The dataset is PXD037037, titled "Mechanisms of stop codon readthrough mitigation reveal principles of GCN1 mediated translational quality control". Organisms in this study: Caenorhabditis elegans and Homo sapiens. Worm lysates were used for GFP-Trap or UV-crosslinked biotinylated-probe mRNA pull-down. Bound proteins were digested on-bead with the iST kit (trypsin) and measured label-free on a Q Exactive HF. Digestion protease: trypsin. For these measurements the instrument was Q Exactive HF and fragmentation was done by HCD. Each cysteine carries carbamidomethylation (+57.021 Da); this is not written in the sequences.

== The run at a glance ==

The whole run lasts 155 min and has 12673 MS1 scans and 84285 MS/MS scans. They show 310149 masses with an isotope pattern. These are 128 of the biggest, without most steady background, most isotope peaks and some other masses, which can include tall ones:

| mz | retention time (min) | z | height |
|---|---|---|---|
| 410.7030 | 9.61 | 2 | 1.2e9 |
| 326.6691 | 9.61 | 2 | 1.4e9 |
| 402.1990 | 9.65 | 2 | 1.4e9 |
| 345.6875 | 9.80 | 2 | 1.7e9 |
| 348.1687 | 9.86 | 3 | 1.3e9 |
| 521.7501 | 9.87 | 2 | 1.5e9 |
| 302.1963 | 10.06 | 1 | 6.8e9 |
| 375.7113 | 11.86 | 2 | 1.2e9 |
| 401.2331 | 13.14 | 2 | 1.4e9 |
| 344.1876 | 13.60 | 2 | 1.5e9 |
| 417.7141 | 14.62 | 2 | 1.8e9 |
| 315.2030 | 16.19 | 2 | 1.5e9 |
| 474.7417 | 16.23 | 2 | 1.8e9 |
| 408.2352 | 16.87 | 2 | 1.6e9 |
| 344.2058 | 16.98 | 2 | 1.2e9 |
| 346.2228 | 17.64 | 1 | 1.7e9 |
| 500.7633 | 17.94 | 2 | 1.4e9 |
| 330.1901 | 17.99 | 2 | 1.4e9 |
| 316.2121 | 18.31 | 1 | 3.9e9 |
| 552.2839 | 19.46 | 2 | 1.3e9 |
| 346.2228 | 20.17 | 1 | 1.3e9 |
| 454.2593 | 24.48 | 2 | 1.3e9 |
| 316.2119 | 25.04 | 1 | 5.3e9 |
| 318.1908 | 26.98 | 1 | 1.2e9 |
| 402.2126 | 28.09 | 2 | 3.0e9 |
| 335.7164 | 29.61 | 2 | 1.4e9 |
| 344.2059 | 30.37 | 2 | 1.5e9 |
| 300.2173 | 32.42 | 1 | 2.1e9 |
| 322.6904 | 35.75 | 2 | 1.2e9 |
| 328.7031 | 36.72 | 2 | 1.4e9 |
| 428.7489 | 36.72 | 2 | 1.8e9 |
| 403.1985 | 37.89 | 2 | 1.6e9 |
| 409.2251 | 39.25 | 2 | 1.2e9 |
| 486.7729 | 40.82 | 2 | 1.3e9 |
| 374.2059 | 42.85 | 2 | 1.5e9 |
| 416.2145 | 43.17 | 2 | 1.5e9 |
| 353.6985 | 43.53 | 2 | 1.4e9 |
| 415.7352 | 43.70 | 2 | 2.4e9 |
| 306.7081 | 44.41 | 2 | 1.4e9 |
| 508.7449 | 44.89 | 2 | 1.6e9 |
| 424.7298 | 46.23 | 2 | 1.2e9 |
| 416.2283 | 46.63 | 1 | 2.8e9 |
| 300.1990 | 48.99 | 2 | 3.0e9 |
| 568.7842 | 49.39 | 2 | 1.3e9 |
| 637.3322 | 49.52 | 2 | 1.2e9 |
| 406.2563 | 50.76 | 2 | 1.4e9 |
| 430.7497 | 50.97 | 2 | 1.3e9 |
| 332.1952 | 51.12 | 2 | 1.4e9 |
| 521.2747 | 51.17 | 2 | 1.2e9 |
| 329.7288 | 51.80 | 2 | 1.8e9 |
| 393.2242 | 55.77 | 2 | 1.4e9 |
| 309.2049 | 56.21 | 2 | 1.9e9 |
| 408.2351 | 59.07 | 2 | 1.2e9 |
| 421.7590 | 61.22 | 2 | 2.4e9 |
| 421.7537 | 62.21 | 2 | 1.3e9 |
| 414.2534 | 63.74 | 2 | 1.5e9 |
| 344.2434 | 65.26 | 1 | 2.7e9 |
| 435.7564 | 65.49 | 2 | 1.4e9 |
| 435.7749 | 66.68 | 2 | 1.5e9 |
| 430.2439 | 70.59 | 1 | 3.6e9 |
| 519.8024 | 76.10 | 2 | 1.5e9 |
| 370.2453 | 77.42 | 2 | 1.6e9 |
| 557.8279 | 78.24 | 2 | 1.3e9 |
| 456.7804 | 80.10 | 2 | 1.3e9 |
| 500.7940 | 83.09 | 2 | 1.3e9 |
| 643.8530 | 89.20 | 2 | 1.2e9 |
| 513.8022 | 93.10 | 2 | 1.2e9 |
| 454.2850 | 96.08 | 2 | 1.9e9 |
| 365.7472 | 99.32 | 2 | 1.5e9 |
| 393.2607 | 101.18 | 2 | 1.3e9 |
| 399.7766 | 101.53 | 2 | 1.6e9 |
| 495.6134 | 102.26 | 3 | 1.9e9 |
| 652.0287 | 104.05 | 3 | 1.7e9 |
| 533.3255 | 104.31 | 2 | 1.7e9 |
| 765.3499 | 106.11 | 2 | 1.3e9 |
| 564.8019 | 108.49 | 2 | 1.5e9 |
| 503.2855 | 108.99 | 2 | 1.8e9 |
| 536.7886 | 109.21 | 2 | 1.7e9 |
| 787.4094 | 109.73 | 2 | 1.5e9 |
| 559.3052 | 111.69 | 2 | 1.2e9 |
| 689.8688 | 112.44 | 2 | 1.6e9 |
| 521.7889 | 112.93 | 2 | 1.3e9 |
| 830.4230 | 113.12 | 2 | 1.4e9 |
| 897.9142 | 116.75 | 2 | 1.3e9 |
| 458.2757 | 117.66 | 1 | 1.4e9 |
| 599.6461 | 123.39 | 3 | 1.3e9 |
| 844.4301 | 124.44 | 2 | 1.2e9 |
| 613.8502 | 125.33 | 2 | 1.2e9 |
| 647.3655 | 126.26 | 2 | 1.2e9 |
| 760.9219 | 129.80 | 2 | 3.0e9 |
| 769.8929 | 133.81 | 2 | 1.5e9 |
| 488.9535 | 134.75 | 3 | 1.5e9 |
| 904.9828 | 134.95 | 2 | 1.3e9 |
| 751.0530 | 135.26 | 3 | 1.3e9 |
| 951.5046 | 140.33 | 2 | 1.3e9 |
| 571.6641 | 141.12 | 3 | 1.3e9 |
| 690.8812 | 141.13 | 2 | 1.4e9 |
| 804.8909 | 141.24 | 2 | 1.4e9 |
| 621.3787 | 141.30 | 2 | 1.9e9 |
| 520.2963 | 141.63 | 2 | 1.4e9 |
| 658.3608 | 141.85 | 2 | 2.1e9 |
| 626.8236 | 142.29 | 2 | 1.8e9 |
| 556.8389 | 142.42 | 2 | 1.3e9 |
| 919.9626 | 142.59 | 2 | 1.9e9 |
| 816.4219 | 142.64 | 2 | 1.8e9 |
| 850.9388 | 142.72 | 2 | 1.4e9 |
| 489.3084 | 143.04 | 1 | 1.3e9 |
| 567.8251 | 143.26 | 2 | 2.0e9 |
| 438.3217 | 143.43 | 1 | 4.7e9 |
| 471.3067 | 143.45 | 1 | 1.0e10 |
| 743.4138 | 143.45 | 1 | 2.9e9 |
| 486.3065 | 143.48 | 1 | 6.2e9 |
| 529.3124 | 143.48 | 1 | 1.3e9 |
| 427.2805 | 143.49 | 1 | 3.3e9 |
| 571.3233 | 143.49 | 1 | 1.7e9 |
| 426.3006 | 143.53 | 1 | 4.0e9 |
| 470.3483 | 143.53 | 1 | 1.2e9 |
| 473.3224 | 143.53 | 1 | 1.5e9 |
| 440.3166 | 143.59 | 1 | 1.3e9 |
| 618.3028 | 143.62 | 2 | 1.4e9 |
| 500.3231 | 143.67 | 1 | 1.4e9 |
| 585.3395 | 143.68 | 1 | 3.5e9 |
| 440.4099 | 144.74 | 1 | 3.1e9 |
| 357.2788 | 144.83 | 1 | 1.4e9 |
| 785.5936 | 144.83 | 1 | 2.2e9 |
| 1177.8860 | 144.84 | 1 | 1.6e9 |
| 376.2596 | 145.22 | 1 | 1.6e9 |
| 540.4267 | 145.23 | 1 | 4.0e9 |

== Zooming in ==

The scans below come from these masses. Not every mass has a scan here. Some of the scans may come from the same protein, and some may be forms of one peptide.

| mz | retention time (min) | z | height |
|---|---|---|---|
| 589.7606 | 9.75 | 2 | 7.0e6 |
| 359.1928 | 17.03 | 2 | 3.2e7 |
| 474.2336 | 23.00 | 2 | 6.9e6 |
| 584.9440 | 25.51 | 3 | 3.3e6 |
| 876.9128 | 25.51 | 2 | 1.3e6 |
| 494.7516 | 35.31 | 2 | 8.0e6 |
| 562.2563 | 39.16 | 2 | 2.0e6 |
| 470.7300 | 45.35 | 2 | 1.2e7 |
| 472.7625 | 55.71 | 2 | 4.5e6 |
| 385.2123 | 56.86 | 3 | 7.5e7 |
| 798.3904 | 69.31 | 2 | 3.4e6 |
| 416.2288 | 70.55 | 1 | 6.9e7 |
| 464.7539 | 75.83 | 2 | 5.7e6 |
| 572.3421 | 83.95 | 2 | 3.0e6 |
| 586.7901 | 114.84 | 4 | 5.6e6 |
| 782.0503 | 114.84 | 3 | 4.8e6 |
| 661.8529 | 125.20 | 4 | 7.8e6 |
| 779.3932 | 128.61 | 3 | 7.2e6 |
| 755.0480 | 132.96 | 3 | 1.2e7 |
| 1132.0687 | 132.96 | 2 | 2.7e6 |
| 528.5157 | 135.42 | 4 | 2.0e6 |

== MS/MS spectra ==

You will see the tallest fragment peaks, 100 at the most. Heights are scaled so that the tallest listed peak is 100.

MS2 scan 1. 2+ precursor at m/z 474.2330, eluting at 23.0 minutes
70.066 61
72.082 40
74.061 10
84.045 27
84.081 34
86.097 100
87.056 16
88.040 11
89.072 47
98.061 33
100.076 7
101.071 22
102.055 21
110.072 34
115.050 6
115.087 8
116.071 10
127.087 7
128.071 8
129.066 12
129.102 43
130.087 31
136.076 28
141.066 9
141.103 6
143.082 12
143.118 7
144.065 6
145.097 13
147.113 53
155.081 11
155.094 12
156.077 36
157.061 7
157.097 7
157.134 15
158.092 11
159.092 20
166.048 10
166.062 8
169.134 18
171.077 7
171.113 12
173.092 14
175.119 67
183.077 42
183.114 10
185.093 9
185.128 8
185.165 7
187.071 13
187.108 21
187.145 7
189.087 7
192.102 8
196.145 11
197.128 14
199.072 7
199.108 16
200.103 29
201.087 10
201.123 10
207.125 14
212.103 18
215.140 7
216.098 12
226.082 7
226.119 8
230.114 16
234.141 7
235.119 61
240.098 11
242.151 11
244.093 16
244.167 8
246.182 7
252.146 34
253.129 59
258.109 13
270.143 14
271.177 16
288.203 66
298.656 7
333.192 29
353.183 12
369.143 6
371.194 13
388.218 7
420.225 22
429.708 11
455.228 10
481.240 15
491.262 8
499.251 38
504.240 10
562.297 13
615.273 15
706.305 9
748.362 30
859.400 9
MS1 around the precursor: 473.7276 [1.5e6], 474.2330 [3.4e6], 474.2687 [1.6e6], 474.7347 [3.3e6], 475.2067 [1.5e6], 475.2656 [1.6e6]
Peak assignments: y1 (147.113); y2 (333.192); y3 (420.225); y4 (491.262); y5 (562.297); y7 (748.362); b2 (200.103); b7 (615.273); y1-18 (129.102); y1-17 (130.087); y8-17 (859.400); y8-18(2+) (429.708); b2-17 (183.077); b3-17 (240.098); b4-17 (369.143); imm(E-18) (84.045); imm(K-17) (84.081); imm(Q) (101.071); imm(E) (102.055); imm(W) (159.092)
Ranked matches: {"AQGEAASWK": "secure"}
Protein: Proteasome subunit alpha type-6 (pas-1, O17586)

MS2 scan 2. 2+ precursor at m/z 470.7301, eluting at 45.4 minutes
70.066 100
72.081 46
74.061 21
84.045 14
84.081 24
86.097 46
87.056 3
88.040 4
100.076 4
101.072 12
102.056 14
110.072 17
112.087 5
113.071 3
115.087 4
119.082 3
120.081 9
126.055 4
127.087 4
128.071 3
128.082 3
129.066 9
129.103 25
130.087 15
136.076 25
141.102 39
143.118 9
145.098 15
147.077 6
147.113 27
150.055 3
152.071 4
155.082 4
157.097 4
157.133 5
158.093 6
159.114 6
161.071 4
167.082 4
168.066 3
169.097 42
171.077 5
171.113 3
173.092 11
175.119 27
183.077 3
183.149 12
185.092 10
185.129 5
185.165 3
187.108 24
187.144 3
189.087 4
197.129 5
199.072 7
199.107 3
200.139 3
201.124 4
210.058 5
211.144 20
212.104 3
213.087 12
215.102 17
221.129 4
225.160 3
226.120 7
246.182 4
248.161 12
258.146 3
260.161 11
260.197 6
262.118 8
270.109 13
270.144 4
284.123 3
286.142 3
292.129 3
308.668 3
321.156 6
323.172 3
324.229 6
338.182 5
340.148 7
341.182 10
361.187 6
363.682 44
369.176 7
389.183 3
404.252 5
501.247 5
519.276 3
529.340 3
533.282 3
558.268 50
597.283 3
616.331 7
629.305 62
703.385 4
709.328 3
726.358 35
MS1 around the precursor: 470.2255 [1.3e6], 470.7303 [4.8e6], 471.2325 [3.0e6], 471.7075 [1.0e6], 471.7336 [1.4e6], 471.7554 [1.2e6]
Peak assignments: y1 (175.119); y2 (338.182); y3 (501.247); y4 (558.268); y5 (629.305); y6 (726.358); y6(2+) (363.682); b2 (215.102); y1-17 (158.093); y2-17 (321.156); y6-17 (709.328); a2 (187.108); int PAG (226.120); int DPA (284.123); int AGY (292.129); int PAGY (389.183); imm(P) (70.066); imm(V) (72.081); imm(D) (88.040); imm(R-17) (112.087); imm(Y) (136.076)
Ranked matches: {"VDPAGYYR": "secure"}
Protein: Proteasome subunit alpha type-6 (pas-1, O17586)

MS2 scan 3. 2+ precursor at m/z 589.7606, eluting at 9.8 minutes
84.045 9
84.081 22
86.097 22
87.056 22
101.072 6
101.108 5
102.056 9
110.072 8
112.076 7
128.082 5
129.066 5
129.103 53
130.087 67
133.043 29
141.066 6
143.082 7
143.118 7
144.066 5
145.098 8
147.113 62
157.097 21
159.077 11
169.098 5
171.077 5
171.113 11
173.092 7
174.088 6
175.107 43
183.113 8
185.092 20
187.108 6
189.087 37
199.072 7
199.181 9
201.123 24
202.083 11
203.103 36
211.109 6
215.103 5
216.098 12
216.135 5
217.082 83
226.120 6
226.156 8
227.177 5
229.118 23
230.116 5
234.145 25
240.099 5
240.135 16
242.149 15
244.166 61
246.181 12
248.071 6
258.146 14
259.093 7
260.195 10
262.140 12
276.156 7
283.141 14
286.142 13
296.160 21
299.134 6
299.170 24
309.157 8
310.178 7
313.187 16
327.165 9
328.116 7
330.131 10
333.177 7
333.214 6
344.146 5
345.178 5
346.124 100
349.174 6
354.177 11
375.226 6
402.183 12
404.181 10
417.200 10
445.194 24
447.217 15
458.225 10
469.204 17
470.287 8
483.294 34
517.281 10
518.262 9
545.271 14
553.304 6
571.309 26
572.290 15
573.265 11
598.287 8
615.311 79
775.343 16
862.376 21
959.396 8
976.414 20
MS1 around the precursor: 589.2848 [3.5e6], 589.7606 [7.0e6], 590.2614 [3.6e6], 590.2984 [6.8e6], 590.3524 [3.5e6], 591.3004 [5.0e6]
Peak assignments: y1 (147.113); y2 (262.140); y3 (333.177); y4 (447.217); y5 (518.262); y6 (615.311); y7 (775.343); y8 (862.376); y9 (976.414); b2 (203.103); b4 (404.181); y1-18 (129.103); y1-17 (130.087); y6-17 (598.287); y9-17 (959.396); b2-18 (185.092); b3-18 (299.134); a2 (175.107); int PAN (283.141); int PANA (354.177); int PANAD (469.204); imm(K-17) (84.081); imm(N) (87.056); imm(K) (101.108); imm(C(cam)) (133.043)
Ranked matches: {"TTNSCPANADK": "secure"}
Protein: Piwi domain-containing protein (ppw-1, Q86NJ8)

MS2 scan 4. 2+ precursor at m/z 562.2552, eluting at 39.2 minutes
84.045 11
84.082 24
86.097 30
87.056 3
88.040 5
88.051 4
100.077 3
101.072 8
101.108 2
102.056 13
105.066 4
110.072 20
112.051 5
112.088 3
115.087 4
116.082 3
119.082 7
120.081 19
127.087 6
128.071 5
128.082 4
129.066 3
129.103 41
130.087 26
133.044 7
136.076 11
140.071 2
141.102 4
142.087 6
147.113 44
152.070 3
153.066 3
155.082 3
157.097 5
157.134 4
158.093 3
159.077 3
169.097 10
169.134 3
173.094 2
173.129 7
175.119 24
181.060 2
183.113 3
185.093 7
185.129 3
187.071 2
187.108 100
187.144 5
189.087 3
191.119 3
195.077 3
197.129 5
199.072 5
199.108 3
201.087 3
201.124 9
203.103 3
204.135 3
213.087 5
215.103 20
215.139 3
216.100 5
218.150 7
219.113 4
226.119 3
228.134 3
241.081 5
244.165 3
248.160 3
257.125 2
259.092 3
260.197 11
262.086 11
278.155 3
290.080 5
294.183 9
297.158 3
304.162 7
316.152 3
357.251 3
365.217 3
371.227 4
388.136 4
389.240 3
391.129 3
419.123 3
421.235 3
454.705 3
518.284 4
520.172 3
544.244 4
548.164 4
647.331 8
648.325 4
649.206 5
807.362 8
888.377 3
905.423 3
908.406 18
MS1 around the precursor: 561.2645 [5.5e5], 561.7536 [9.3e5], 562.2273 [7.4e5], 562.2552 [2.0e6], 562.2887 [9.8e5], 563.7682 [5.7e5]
Peak assignments: y1 (147.113); y2 (260.197); y3 (389.240); y4 (518.284); y5 (647.331); y6 (807.362); y7 (908.406); y7(2+) (454.705); b2 (215.103); b3 (316.152); y1-18 (129.103); y1-17 (130.087); y3-18 (371.227); a1 (88.040); a2 (187.108); int EEE (388.136); int TCE (391.129); int CEE (419.123); int TCEE (520.172); int CEEE (548.164); imm(E-18) (84.045); imm(K-17) (84.082); imm(L/I) (86.097); imm(K) (101.108); imm(E) (102.056); imm(C(cam)) (133.044)
Ranked matches: {"DVTCEEEIK as its M+1 isotope": "secure"}
Protein: Titin homolog (ttn-1, G4SLH0)

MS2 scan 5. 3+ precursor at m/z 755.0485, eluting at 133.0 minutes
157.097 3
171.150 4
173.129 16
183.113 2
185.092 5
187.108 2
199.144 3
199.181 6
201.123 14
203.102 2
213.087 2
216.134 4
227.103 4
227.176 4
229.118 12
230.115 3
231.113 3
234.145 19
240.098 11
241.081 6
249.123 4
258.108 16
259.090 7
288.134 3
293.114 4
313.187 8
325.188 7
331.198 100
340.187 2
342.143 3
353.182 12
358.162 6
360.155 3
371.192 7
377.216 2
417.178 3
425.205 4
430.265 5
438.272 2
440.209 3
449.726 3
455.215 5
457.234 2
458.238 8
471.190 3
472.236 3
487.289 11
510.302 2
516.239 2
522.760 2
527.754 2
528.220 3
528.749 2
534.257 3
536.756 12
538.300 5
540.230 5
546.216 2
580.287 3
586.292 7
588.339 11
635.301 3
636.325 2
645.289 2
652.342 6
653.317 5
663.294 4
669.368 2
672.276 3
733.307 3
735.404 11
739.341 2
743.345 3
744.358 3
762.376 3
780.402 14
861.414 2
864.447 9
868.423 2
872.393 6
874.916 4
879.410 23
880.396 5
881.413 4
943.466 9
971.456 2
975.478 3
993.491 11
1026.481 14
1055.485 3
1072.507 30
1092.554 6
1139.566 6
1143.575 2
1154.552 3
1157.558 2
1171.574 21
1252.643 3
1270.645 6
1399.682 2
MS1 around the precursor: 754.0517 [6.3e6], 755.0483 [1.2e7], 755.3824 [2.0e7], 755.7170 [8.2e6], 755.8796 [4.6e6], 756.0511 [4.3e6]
Peak assignments: y2 (234.145); y3 (331.198); y4 (430.265); y5 (487.289); y6 (588.339); y7 (735.404); y8 (864.447); y9 (993.491); y10 (1092.554); b2 (201.123); b5 (538.300); b6 (652.342); b7 (780.402); b8 (943.466); b8(2+) (472.236); b9 (1072.507); b9(2+) (536.756); b10 (1171.574); b10(2+) (586.292); b11 (1270.645); b12 (1399.682); y2-18 (216.134); y3-18 (313.187); y3-18(2+) (157.097); y9-18 (975.478); b2-18 (183.113); b9-17 (1055.485); b9-18(2+) (527.754); b10-17 (1154.552); b11-18 (1252.643); a2 (173.129); a5 (510.302); a10 (1143.575); int VV-28 (171.150); int PS (185.092); int VV (199.144); int EV (229.118); int FT-18 (231.113); int EE-18 (241.081); int FT (249.123); int EE (259.090); int YE (293.114); int VEE (358.162)
Ranked matches: {"SLSLHNQYEVVEEFTGVPSK": "secure"}
Protein: Nematode cuticle collagen N-terminal domain-containing protein (col-81, Q20135)

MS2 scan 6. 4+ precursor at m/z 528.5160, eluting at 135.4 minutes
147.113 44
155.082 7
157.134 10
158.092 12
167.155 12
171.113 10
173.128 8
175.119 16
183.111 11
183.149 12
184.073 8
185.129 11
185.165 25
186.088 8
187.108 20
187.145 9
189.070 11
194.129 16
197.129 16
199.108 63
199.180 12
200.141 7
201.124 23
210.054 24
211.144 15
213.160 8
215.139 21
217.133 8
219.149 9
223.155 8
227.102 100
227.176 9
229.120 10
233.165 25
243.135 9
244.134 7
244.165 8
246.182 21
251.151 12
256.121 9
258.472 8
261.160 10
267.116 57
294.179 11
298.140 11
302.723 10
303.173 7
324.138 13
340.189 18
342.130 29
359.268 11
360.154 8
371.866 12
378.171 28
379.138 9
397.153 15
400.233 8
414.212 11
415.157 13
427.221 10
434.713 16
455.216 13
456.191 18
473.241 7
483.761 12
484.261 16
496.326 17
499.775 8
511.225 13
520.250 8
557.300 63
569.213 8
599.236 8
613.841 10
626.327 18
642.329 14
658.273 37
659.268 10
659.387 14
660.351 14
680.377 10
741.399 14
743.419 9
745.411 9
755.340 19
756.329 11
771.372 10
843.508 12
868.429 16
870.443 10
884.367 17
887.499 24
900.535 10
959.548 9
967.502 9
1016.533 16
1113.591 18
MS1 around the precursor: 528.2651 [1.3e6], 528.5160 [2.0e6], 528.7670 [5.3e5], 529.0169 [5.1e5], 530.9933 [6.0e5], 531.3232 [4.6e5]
Peak assignments: no ion series assigned
Ranked matches: unassigned

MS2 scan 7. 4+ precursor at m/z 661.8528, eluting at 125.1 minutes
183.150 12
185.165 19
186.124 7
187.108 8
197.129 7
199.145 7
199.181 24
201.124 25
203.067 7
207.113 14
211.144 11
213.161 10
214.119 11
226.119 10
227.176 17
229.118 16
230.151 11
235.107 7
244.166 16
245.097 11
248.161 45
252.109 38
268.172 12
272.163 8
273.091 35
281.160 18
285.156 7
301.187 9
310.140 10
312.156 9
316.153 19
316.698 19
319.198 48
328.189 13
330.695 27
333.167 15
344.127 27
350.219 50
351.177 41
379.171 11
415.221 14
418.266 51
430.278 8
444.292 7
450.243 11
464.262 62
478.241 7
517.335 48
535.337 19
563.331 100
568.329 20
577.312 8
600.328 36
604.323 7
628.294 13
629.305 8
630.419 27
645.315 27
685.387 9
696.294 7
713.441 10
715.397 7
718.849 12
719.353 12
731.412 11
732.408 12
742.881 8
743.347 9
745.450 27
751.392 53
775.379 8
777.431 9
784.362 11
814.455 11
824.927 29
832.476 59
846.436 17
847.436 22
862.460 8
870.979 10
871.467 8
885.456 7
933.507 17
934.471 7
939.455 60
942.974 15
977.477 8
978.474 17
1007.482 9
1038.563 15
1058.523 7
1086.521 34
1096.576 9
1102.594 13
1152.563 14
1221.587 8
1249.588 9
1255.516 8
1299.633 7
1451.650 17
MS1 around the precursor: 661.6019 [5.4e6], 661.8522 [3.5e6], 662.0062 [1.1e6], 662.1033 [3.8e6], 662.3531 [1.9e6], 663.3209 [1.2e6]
Peak assignments: y2 (248.161); y3 (319.198); y4 (418.266); y5 (517.335); y6 (630.419); y7 (745.450); y8 (832.476); y16(2+) (885.456); y17(2+) (942.974); b2 (213.161); b3 (350.219); b4 (464.262); b5 (563.331); b6(2+) (330.695); b14(2+) (751.392); b15(2+) (824.927); b18(2+) (1007.482); y2-18 (230.151); y3-18 (301.187); y4-17(2+) (201.124); b14-17(2+) (742.881); a2 (185.165); a5 (535.337); int NV-28 (186.124); int VP (197.129); int VV (199.145); int SD (203.067); int NV (214.119); int DL (229.118); int HN (252.109); int VAT (272.163); int PVD (312.156); int VDT (316.153); int DLV (328.189); int VHN (351.177); int SDLV (415.221)
Ranked matches: {"IVHNVPVDTGRPTDFYSDLVVATK as its M+1 isotope": "secure"}
Protein: Odorant response abnormal protein 4 (odr-4, Q8I7F8)

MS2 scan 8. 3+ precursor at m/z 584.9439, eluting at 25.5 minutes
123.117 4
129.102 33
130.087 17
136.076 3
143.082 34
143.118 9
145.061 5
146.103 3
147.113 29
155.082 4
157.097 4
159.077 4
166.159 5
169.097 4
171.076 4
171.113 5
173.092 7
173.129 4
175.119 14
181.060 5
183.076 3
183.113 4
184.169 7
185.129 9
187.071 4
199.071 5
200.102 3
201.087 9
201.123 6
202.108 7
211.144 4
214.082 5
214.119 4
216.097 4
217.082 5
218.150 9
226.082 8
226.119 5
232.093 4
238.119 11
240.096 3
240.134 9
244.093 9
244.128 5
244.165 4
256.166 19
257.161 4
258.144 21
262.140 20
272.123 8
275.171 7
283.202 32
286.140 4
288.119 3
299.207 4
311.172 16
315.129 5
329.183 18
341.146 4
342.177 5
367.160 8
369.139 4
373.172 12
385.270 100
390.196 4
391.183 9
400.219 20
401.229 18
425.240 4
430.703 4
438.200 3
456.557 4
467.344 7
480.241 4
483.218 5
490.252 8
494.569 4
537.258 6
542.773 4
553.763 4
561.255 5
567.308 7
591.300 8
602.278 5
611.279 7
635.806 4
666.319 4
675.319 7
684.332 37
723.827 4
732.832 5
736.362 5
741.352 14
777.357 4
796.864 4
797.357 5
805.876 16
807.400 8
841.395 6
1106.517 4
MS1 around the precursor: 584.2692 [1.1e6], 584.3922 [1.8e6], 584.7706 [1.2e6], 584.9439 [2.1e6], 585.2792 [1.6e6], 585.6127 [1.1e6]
Peak assignments: y1 (147.113); y2 (262.140); y3 (391.183); y4 (490.252); y5 (591.300); y9(2+) (542.773); y11(2+) (635.806); y12(2+) (684.332); y13(2+) (741.352); y13(3+) (494.569); y14(2+) (805.876); y15(2+) (841.395); b2 (143.082); b3 (272.123); b5 (483.218); y1-18 (129.102); y1-17 (130.087); y3-18 (373.172); y14-18(2+) (796.864); y14-17(2+) (797.357); b4-17 (369.139); a3 (244.128); int AEN (315.129); int ENP (341.146)
Ranked matches: {"AAENPADREAHTVEDK": "secure"}
Protein: Saposin B-type domain-containing protein (spp-14, Q2XN18)

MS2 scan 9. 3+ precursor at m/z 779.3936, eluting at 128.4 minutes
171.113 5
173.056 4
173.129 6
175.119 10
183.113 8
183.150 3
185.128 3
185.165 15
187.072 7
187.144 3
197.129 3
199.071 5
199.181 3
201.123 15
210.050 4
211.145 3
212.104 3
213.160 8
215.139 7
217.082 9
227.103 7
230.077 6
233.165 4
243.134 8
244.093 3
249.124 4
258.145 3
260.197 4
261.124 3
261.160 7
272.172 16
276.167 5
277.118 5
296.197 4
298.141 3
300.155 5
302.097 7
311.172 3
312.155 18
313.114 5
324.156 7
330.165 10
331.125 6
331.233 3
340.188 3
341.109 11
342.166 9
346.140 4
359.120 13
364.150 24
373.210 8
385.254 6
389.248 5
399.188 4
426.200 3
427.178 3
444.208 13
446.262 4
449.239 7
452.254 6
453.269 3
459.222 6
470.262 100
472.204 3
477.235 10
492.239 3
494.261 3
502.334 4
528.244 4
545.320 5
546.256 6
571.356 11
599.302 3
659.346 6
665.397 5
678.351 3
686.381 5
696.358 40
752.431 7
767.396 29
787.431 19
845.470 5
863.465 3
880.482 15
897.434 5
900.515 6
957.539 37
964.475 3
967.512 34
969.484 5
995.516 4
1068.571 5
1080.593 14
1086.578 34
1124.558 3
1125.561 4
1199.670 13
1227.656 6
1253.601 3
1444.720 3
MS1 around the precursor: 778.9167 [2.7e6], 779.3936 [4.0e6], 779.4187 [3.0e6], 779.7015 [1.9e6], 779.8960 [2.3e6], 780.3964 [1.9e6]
Peak assignments: no ion series assigned
Ranked matches: no confident match
A peptide near this m/z would explain some peaks: LPLESQNDALEEDQSYIITR (3+), giving y1 (175.119); b2 (211.145); y2 (276.167); y3 (389.248); b4 (453.269); y4 (502.334); y5 (665.397); y6 (752.431); b8 (897.434); y8 (995.516); y9 (1124.558); y10 (1253.601)

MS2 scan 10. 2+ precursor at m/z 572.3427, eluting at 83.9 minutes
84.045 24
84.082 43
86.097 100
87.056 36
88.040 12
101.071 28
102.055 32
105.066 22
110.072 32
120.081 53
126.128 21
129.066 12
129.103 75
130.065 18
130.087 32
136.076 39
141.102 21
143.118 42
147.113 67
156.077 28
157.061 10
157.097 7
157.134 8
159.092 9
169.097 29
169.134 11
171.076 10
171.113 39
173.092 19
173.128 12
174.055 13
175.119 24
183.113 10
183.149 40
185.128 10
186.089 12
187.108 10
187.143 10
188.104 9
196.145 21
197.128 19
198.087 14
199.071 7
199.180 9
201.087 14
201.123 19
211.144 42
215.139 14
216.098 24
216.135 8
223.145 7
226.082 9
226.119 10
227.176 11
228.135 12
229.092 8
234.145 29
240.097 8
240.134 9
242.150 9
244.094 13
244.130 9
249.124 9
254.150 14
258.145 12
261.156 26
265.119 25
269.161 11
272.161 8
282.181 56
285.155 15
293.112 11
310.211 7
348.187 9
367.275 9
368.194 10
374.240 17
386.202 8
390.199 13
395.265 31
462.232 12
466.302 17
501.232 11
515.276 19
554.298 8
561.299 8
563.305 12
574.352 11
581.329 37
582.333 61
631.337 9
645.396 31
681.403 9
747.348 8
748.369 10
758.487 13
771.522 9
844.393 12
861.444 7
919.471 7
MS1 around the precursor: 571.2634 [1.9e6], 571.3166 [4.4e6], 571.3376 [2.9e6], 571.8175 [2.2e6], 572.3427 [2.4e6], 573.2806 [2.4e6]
Peak assignments: y1 (147.113); y2 (261.156); y3 (374.240); y5 (574.352); y6 (645.396); y7 (758.487); b2 (171.113); b3 (285.155); b4 (386.202); y1-18 (129.103); y1-17 (130.087); y2-17 (244.130); b4-18 (368.194); a2 (143.118); int ATV-18 (254.150); int ATV (272.161); imm(K-17) (84.082); imm(L/I) (86.097); imm(N) (87.056)
Ranked matches: {"VANTIATVLNK": "secure"}
Protein: Microsomal triglyceride transfer protein homolog (dsc-4, G5ECG7)

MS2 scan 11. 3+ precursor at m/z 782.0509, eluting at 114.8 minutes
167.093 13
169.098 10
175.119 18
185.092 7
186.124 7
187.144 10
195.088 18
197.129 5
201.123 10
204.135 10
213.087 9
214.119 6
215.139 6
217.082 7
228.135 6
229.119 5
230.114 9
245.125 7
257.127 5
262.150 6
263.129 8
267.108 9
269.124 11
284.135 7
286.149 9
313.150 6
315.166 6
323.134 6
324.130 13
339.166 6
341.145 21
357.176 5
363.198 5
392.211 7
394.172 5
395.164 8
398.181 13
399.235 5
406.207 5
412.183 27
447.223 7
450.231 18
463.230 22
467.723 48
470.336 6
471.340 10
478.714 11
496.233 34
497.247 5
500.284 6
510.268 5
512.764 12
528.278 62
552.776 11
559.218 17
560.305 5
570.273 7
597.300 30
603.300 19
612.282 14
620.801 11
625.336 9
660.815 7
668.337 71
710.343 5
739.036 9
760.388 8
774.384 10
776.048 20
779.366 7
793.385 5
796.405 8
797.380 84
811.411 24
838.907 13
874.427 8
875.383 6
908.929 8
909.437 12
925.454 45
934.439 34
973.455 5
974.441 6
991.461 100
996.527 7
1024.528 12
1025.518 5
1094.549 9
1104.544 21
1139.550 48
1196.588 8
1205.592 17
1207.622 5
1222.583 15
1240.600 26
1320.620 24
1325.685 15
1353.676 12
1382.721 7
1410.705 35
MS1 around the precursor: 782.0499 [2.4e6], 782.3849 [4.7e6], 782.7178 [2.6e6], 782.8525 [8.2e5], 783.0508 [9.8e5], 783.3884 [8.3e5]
Peak assignments: y1 (175.119); y2 (262.150); y3 (363.198); y4 (450.231); y5 (597.300); y6 (668.337); y7 (797.380); y8 (934.439); y8(2+) (467.723); y9 (991.461); y9(2+) (496.233); y10 (1104.544); y10(2+) (552.776); y11 (1205.592); y11(2+) (603.300); y12 (1320.620); y12(2+) (660.815); y13(2+) (710.343); y16(2+) (908.929); y17(2+) (973.455); y19(3+) (739.036); b2 (286.149); b3 (399.235); b4 (528.278); b5 (625.336); b6 (811.411); b6(2+) (406.207); b7 (925.454); b7(2+) (463.230); b8 (1024.528); b8(2+) (512.764); b9 (1139.550); b9(2+) (570.273); b10 (1240.600); b10(2+) (620.801); b11 (1353.676); b12 (1410.705); b13(2+) (774.384); b14(2+) (838.907); b15(2+) (874.427); y2-17 (245.125); y7-18 (779.366); y9-17 (974.441); b2-17 (269.124); b4-18 (510.268); b10-18 (1222.583); a4 (500.284); a8 (996.527); a11 (1325.685); parent-18(3+) (776.048); int GH-28 (167.093); int NV-28 (186.124); int TI-28 (187.144); int GH (195.088); int TI-18 (197.129); int NV (214.119); int TI (215.139); int DT (217.082); int HE (267.108); int GHE (324.130); int PWN (398.181); int PWNVD (612.282); y16(2+)+i (909.437)
Ranked matches: {"ERLEPWNVDTIGHEAFSTSR": "secure"}
Protein: Probable Hsp90 co-chaperone cdc37 (cdc-37, O02108)

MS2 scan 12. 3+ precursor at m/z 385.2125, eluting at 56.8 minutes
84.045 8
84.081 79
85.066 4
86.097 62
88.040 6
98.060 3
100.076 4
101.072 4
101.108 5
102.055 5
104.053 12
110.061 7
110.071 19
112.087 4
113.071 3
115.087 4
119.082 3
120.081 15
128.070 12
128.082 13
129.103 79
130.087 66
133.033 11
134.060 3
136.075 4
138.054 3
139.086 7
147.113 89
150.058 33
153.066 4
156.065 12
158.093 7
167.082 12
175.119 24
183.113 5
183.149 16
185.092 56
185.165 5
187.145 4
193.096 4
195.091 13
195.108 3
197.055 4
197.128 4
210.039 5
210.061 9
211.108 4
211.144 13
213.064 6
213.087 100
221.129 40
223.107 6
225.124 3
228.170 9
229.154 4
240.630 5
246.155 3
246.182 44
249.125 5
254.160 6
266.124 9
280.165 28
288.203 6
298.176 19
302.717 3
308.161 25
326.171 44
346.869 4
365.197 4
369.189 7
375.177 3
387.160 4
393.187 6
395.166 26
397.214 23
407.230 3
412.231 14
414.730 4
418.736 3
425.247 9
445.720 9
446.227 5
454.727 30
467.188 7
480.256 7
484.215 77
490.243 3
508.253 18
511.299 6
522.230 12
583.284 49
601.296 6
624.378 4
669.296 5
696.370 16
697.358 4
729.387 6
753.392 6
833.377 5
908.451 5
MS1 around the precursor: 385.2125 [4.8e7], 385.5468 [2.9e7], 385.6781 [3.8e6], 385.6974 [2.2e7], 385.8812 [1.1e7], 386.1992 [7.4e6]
Peak assignments: no ion series assigned
Ranked matches: none found

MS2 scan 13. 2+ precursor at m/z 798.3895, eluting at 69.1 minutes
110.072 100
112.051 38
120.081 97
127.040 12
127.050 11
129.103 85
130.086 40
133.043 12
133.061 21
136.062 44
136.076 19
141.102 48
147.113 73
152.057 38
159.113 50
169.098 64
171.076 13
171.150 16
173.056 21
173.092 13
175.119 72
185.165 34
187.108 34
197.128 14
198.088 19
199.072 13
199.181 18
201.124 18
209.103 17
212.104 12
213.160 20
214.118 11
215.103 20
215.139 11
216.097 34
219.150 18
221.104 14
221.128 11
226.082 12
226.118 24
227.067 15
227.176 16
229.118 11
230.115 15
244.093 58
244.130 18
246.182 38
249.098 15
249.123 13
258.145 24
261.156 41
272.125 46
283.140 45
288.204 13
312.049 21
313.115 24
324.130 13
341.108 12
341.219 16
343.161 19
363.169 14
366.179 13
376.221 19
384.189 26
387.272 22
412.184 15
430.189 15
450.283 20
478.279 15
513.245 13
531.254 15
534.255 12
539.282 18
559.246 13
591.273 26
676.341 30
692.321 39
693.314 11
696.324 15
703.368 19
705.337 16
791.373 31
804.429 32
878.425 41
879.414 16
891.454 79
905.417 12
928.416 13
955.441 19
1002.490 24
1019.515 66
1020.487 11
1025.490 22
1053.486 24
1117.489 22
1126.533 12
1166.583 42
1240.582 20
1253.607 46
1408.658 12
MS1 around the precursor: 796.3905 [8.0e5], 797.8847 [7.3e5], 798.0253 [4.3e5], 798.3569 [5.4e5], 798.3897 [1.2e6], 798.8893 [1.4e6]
Peak assignments: y1 (175.119); y2 (288.204); y3 (387.272); y6 (703.368); y7 (804.429); y8 (891.454); y9 (1019.515); y10 (1166.583); y11 (1253.607); b2 (215.103); b3 (343.161); b4 (430.189); y9-17 (1002.490); b4-18 (412.184); b5-18 (559.246); a2 (187.108); int QSF (363.169); imm(F) (120.081)
Ranked matches: {"VDQSFQSTSNDVIR": "secure"}
Protein: Piwi domain-containing protein (ppw-1, Q86NJ8)

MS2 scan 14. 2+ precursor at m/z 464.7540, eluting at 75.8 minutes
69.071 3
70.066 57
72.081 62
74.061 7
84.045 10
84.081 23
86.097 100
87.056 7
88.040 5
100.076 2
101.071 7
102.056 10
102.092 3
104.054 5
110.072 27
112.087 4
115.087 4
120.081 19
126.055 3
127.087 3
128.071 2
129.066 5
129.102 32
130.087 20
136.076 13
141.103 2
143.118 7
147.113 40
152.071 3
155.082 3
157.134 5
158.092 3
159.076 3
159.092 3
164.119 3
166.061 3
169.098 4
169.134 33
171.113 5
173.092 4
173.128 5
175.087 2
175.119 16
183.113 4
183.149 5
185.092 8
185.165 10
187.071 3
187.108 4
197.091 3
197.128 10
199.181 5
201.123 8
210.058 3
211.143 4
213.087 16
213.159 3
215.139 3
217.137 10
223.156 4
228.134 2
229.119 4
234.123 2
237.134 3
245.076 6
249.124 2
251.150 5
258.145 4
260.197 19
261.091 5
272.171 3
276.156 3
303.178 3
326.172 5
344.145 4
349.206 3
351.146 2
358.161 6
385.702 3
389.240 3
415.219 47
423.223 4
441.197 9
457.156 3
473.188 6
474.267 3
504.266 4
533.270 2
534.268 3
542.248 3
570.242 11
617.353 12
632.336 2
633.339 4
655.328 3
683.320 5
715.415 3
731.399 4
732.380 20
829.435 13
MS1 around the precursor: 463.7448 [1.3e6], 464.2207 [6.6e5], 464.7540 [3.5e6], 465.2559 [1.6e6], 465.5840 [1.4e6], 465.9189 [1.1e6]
Peak assignments: y1 (147.113); y2 (260.197); y3 (389.240); y4 (504.266); y5 (617.353); y6 (732.380); y7 (829.435); y7(2+) (415.219); b2 (197.128); y1-18 (129.102); y1-17 (130.087); a2 (169.134); int PD-28 (185.092); int DL-28 (201.123); int PD (213.087); int DL (229.119); int DE (245.076); int PDL (326.172); int DLD (344.145); int LDE (358.161); int PDLD (441.197); int DLDE (473.188); int PDLDE (570.242); imm(P) (70.066); imm(V) (72.081); imm(E-18) (84.045); imm(K-17) (84.081); imm(L/I) (86.097); imm(D) (88.040); imm(E) (102.056)
Ranked matches: {"VPDLDEIK": "secure"}
Protein: Microsomal triglyceride transfer protein homolog (dsc-4, G5ECG7)

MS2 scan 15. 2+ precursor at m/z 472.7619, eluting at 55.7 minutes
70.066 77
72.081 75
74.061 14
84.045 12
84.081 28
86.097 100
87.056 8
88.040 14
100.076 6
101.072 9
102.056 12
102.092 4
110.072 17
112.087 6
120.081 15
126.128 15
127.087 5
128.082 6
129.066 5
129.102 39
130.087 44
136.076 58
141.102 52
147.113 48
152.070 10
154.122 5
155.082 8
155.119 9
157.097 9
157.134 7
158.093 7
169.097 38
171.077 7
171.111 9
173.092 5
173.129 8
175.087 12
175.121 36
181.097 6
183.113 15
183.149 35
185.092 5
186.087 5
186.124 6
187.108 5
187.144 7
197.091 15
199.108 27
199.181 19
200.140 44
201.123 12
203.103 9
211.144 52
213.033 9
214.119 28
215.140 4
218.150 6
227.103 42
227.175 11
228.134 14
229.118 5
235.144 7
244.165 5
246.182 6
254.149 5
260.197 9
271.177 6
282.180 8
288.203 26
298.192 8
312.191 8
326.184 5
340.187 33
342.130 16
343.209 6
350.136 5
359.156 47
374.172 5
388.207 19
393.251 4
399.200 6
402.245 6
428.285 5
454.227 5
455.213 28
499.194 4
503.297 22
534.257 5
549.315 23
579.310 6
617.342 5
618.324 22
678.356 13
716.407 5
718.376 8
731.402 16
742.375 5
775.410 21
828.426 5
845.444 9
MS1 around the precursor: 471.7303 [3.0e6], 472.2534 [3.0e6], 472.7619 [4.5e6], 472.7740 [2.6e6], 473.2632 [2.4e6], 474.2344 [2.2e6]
Peak assignments: y1 (175.121); y2 (288.203); y3 (402.245); y4 (503.297); y5 (618.324); y6 (731.402); y7 (845.444); b2 (214.119); y1-17 (158.093); y2-17 (271.177); y7-17 (828.426); b2-17 (197.091); a2 (186.124); imm(V) (72.081); imm(T) (74.061); imm(L/I) (86.097); imm(N) (87.056); imm(D) (88.040); imm(R-17) (112.087)
Ranked matches: {"VNIDTNIR": "secure"}
Protein: Piwi domain-containing protein (ppw-1, Q86NJ8)

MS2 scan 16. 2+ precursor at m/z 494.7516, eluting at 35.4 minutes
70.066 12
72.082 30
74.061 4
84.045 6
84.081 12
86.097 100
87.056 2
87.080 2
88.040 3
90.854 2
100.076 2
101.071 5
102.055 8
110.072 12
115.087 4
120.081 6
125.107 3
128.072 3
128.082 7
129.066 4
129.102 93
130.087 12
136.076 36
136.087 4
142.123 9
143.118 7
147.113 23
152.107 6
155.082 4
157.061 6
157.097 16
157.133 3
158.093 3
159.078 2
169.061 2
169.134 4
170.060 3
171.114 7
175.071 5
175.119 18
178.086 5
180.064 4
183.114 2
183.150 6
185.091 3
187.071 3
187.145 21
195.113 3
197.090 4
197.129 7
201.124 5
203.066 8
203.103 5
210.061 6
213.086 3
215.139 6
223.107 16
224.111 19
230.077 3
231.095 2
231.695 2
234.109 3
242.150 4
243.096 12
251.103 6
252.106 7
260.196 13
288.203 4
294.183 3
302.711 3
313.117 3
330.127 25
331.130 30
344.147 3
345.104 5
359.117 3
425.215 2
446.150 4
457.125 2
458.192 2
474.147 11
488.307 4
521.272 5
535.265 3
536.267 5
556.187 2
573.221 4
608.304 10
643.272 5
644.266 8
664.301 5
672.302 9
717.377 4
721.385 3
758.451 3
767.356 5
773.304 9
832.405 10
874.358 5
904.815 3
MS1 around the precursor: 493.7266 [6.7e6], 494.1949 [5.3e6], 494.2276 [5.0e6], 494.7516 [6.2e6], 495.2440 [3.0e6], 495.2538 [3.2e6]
Peak assignments: y1 (147.113); y2 (260.196); y4 (488.307); y6 (717.377); y7 (832.405); b2 (157.097); y1-17 (130.087); a2 (129.102); int DEV (344.147); int DND (345.104); int NDE (359.117); int NDEV (458.192); int DNDE (474.147); imm(V) (72.082); imm(E-18) (84.045); imm(K-17) (84.081); imm(L/I) (86.097); imm(N) (87.056); imm(D) (88.040); imm(E) (102.055)
Ranked matches: {"GVDNDEVIK": "probable"}
Protein: DnaJ homolog dnj-2 (dnj-2, Q17433)

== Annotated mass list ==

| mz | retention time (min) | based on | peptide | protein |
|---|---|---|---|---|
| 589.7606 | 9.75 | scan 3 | TTNSCPANADK | ppw-1 |
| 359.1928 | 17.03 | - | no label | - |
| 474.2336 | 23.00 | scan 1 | AQGEAASWK | pas-1 |
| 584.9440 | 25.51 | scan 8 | AAENPADREAHTVEDK | spp-14 |
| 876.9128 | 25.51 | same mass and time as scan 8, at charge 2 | AAENPADREAHTVEDK | spp-14 |
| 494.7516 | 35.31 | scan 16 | GVDNDEVIK | dnj-2 |
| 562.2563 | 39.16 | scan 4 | DVTCEEEIK as its M+1 isotope | ttn-1 |
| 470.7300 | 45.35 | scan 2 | VDPAGYYR | pas-1 |
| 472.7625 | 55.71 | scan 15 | VNIDTNIR | ppw-1 |
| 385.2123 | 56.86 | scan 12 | no label | - |
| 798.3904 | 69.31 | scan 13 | VDQSFQSTSNDVIR | ppw-1 |
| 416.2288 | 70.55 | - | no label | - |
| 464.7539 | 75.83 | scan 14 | VPDLDEIK | dsc-4 |
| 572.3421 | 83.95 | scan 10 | VANTIATVLNK | dsc-4 |
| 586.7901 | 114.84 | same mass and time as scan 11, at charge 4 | ERLEPWNVDTIGHEAFSTSR | cdc-37 |
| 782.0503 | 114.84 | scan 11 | ERLEPWNVDTIGHEAFSTSR | cdc-37 |
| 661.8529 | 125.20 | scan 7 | IVHNVPVDTGRPTDFYSDLVVATK as its M+1 isotope | odr-4 |
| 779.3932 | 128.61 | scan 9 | no label | - |
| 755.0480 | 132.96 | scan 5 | SLSLHNQYEVVEEFTGVPSK | col-81 |
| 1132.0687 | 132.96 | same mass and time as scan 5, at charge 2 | SLSLHNQYEVVEEFTGVPSK | col-81 |
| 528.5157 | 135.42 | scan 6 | no label | - |

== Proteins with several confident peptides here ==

- Scans 1 and 2: 2 peptides of Proteasome subunit alpha type-6 (pas-1, O17586). These scans cover residues 94-102 and 154-161 of its 246 residues.
- Scans 3, 13 and 15: 3 peptides of Piwi domain-containing protein (ppw-1, Q86NJ8). These scans cover residues 41-48 and 161-185 of its 887 residues.
- Scans 10 and 14: 2 peptides of Microsomal triglyceride transfer protein homolog (dsc-4, G5ECG7). These scans cover residues 20-27 and 430-440 of its 892 residues.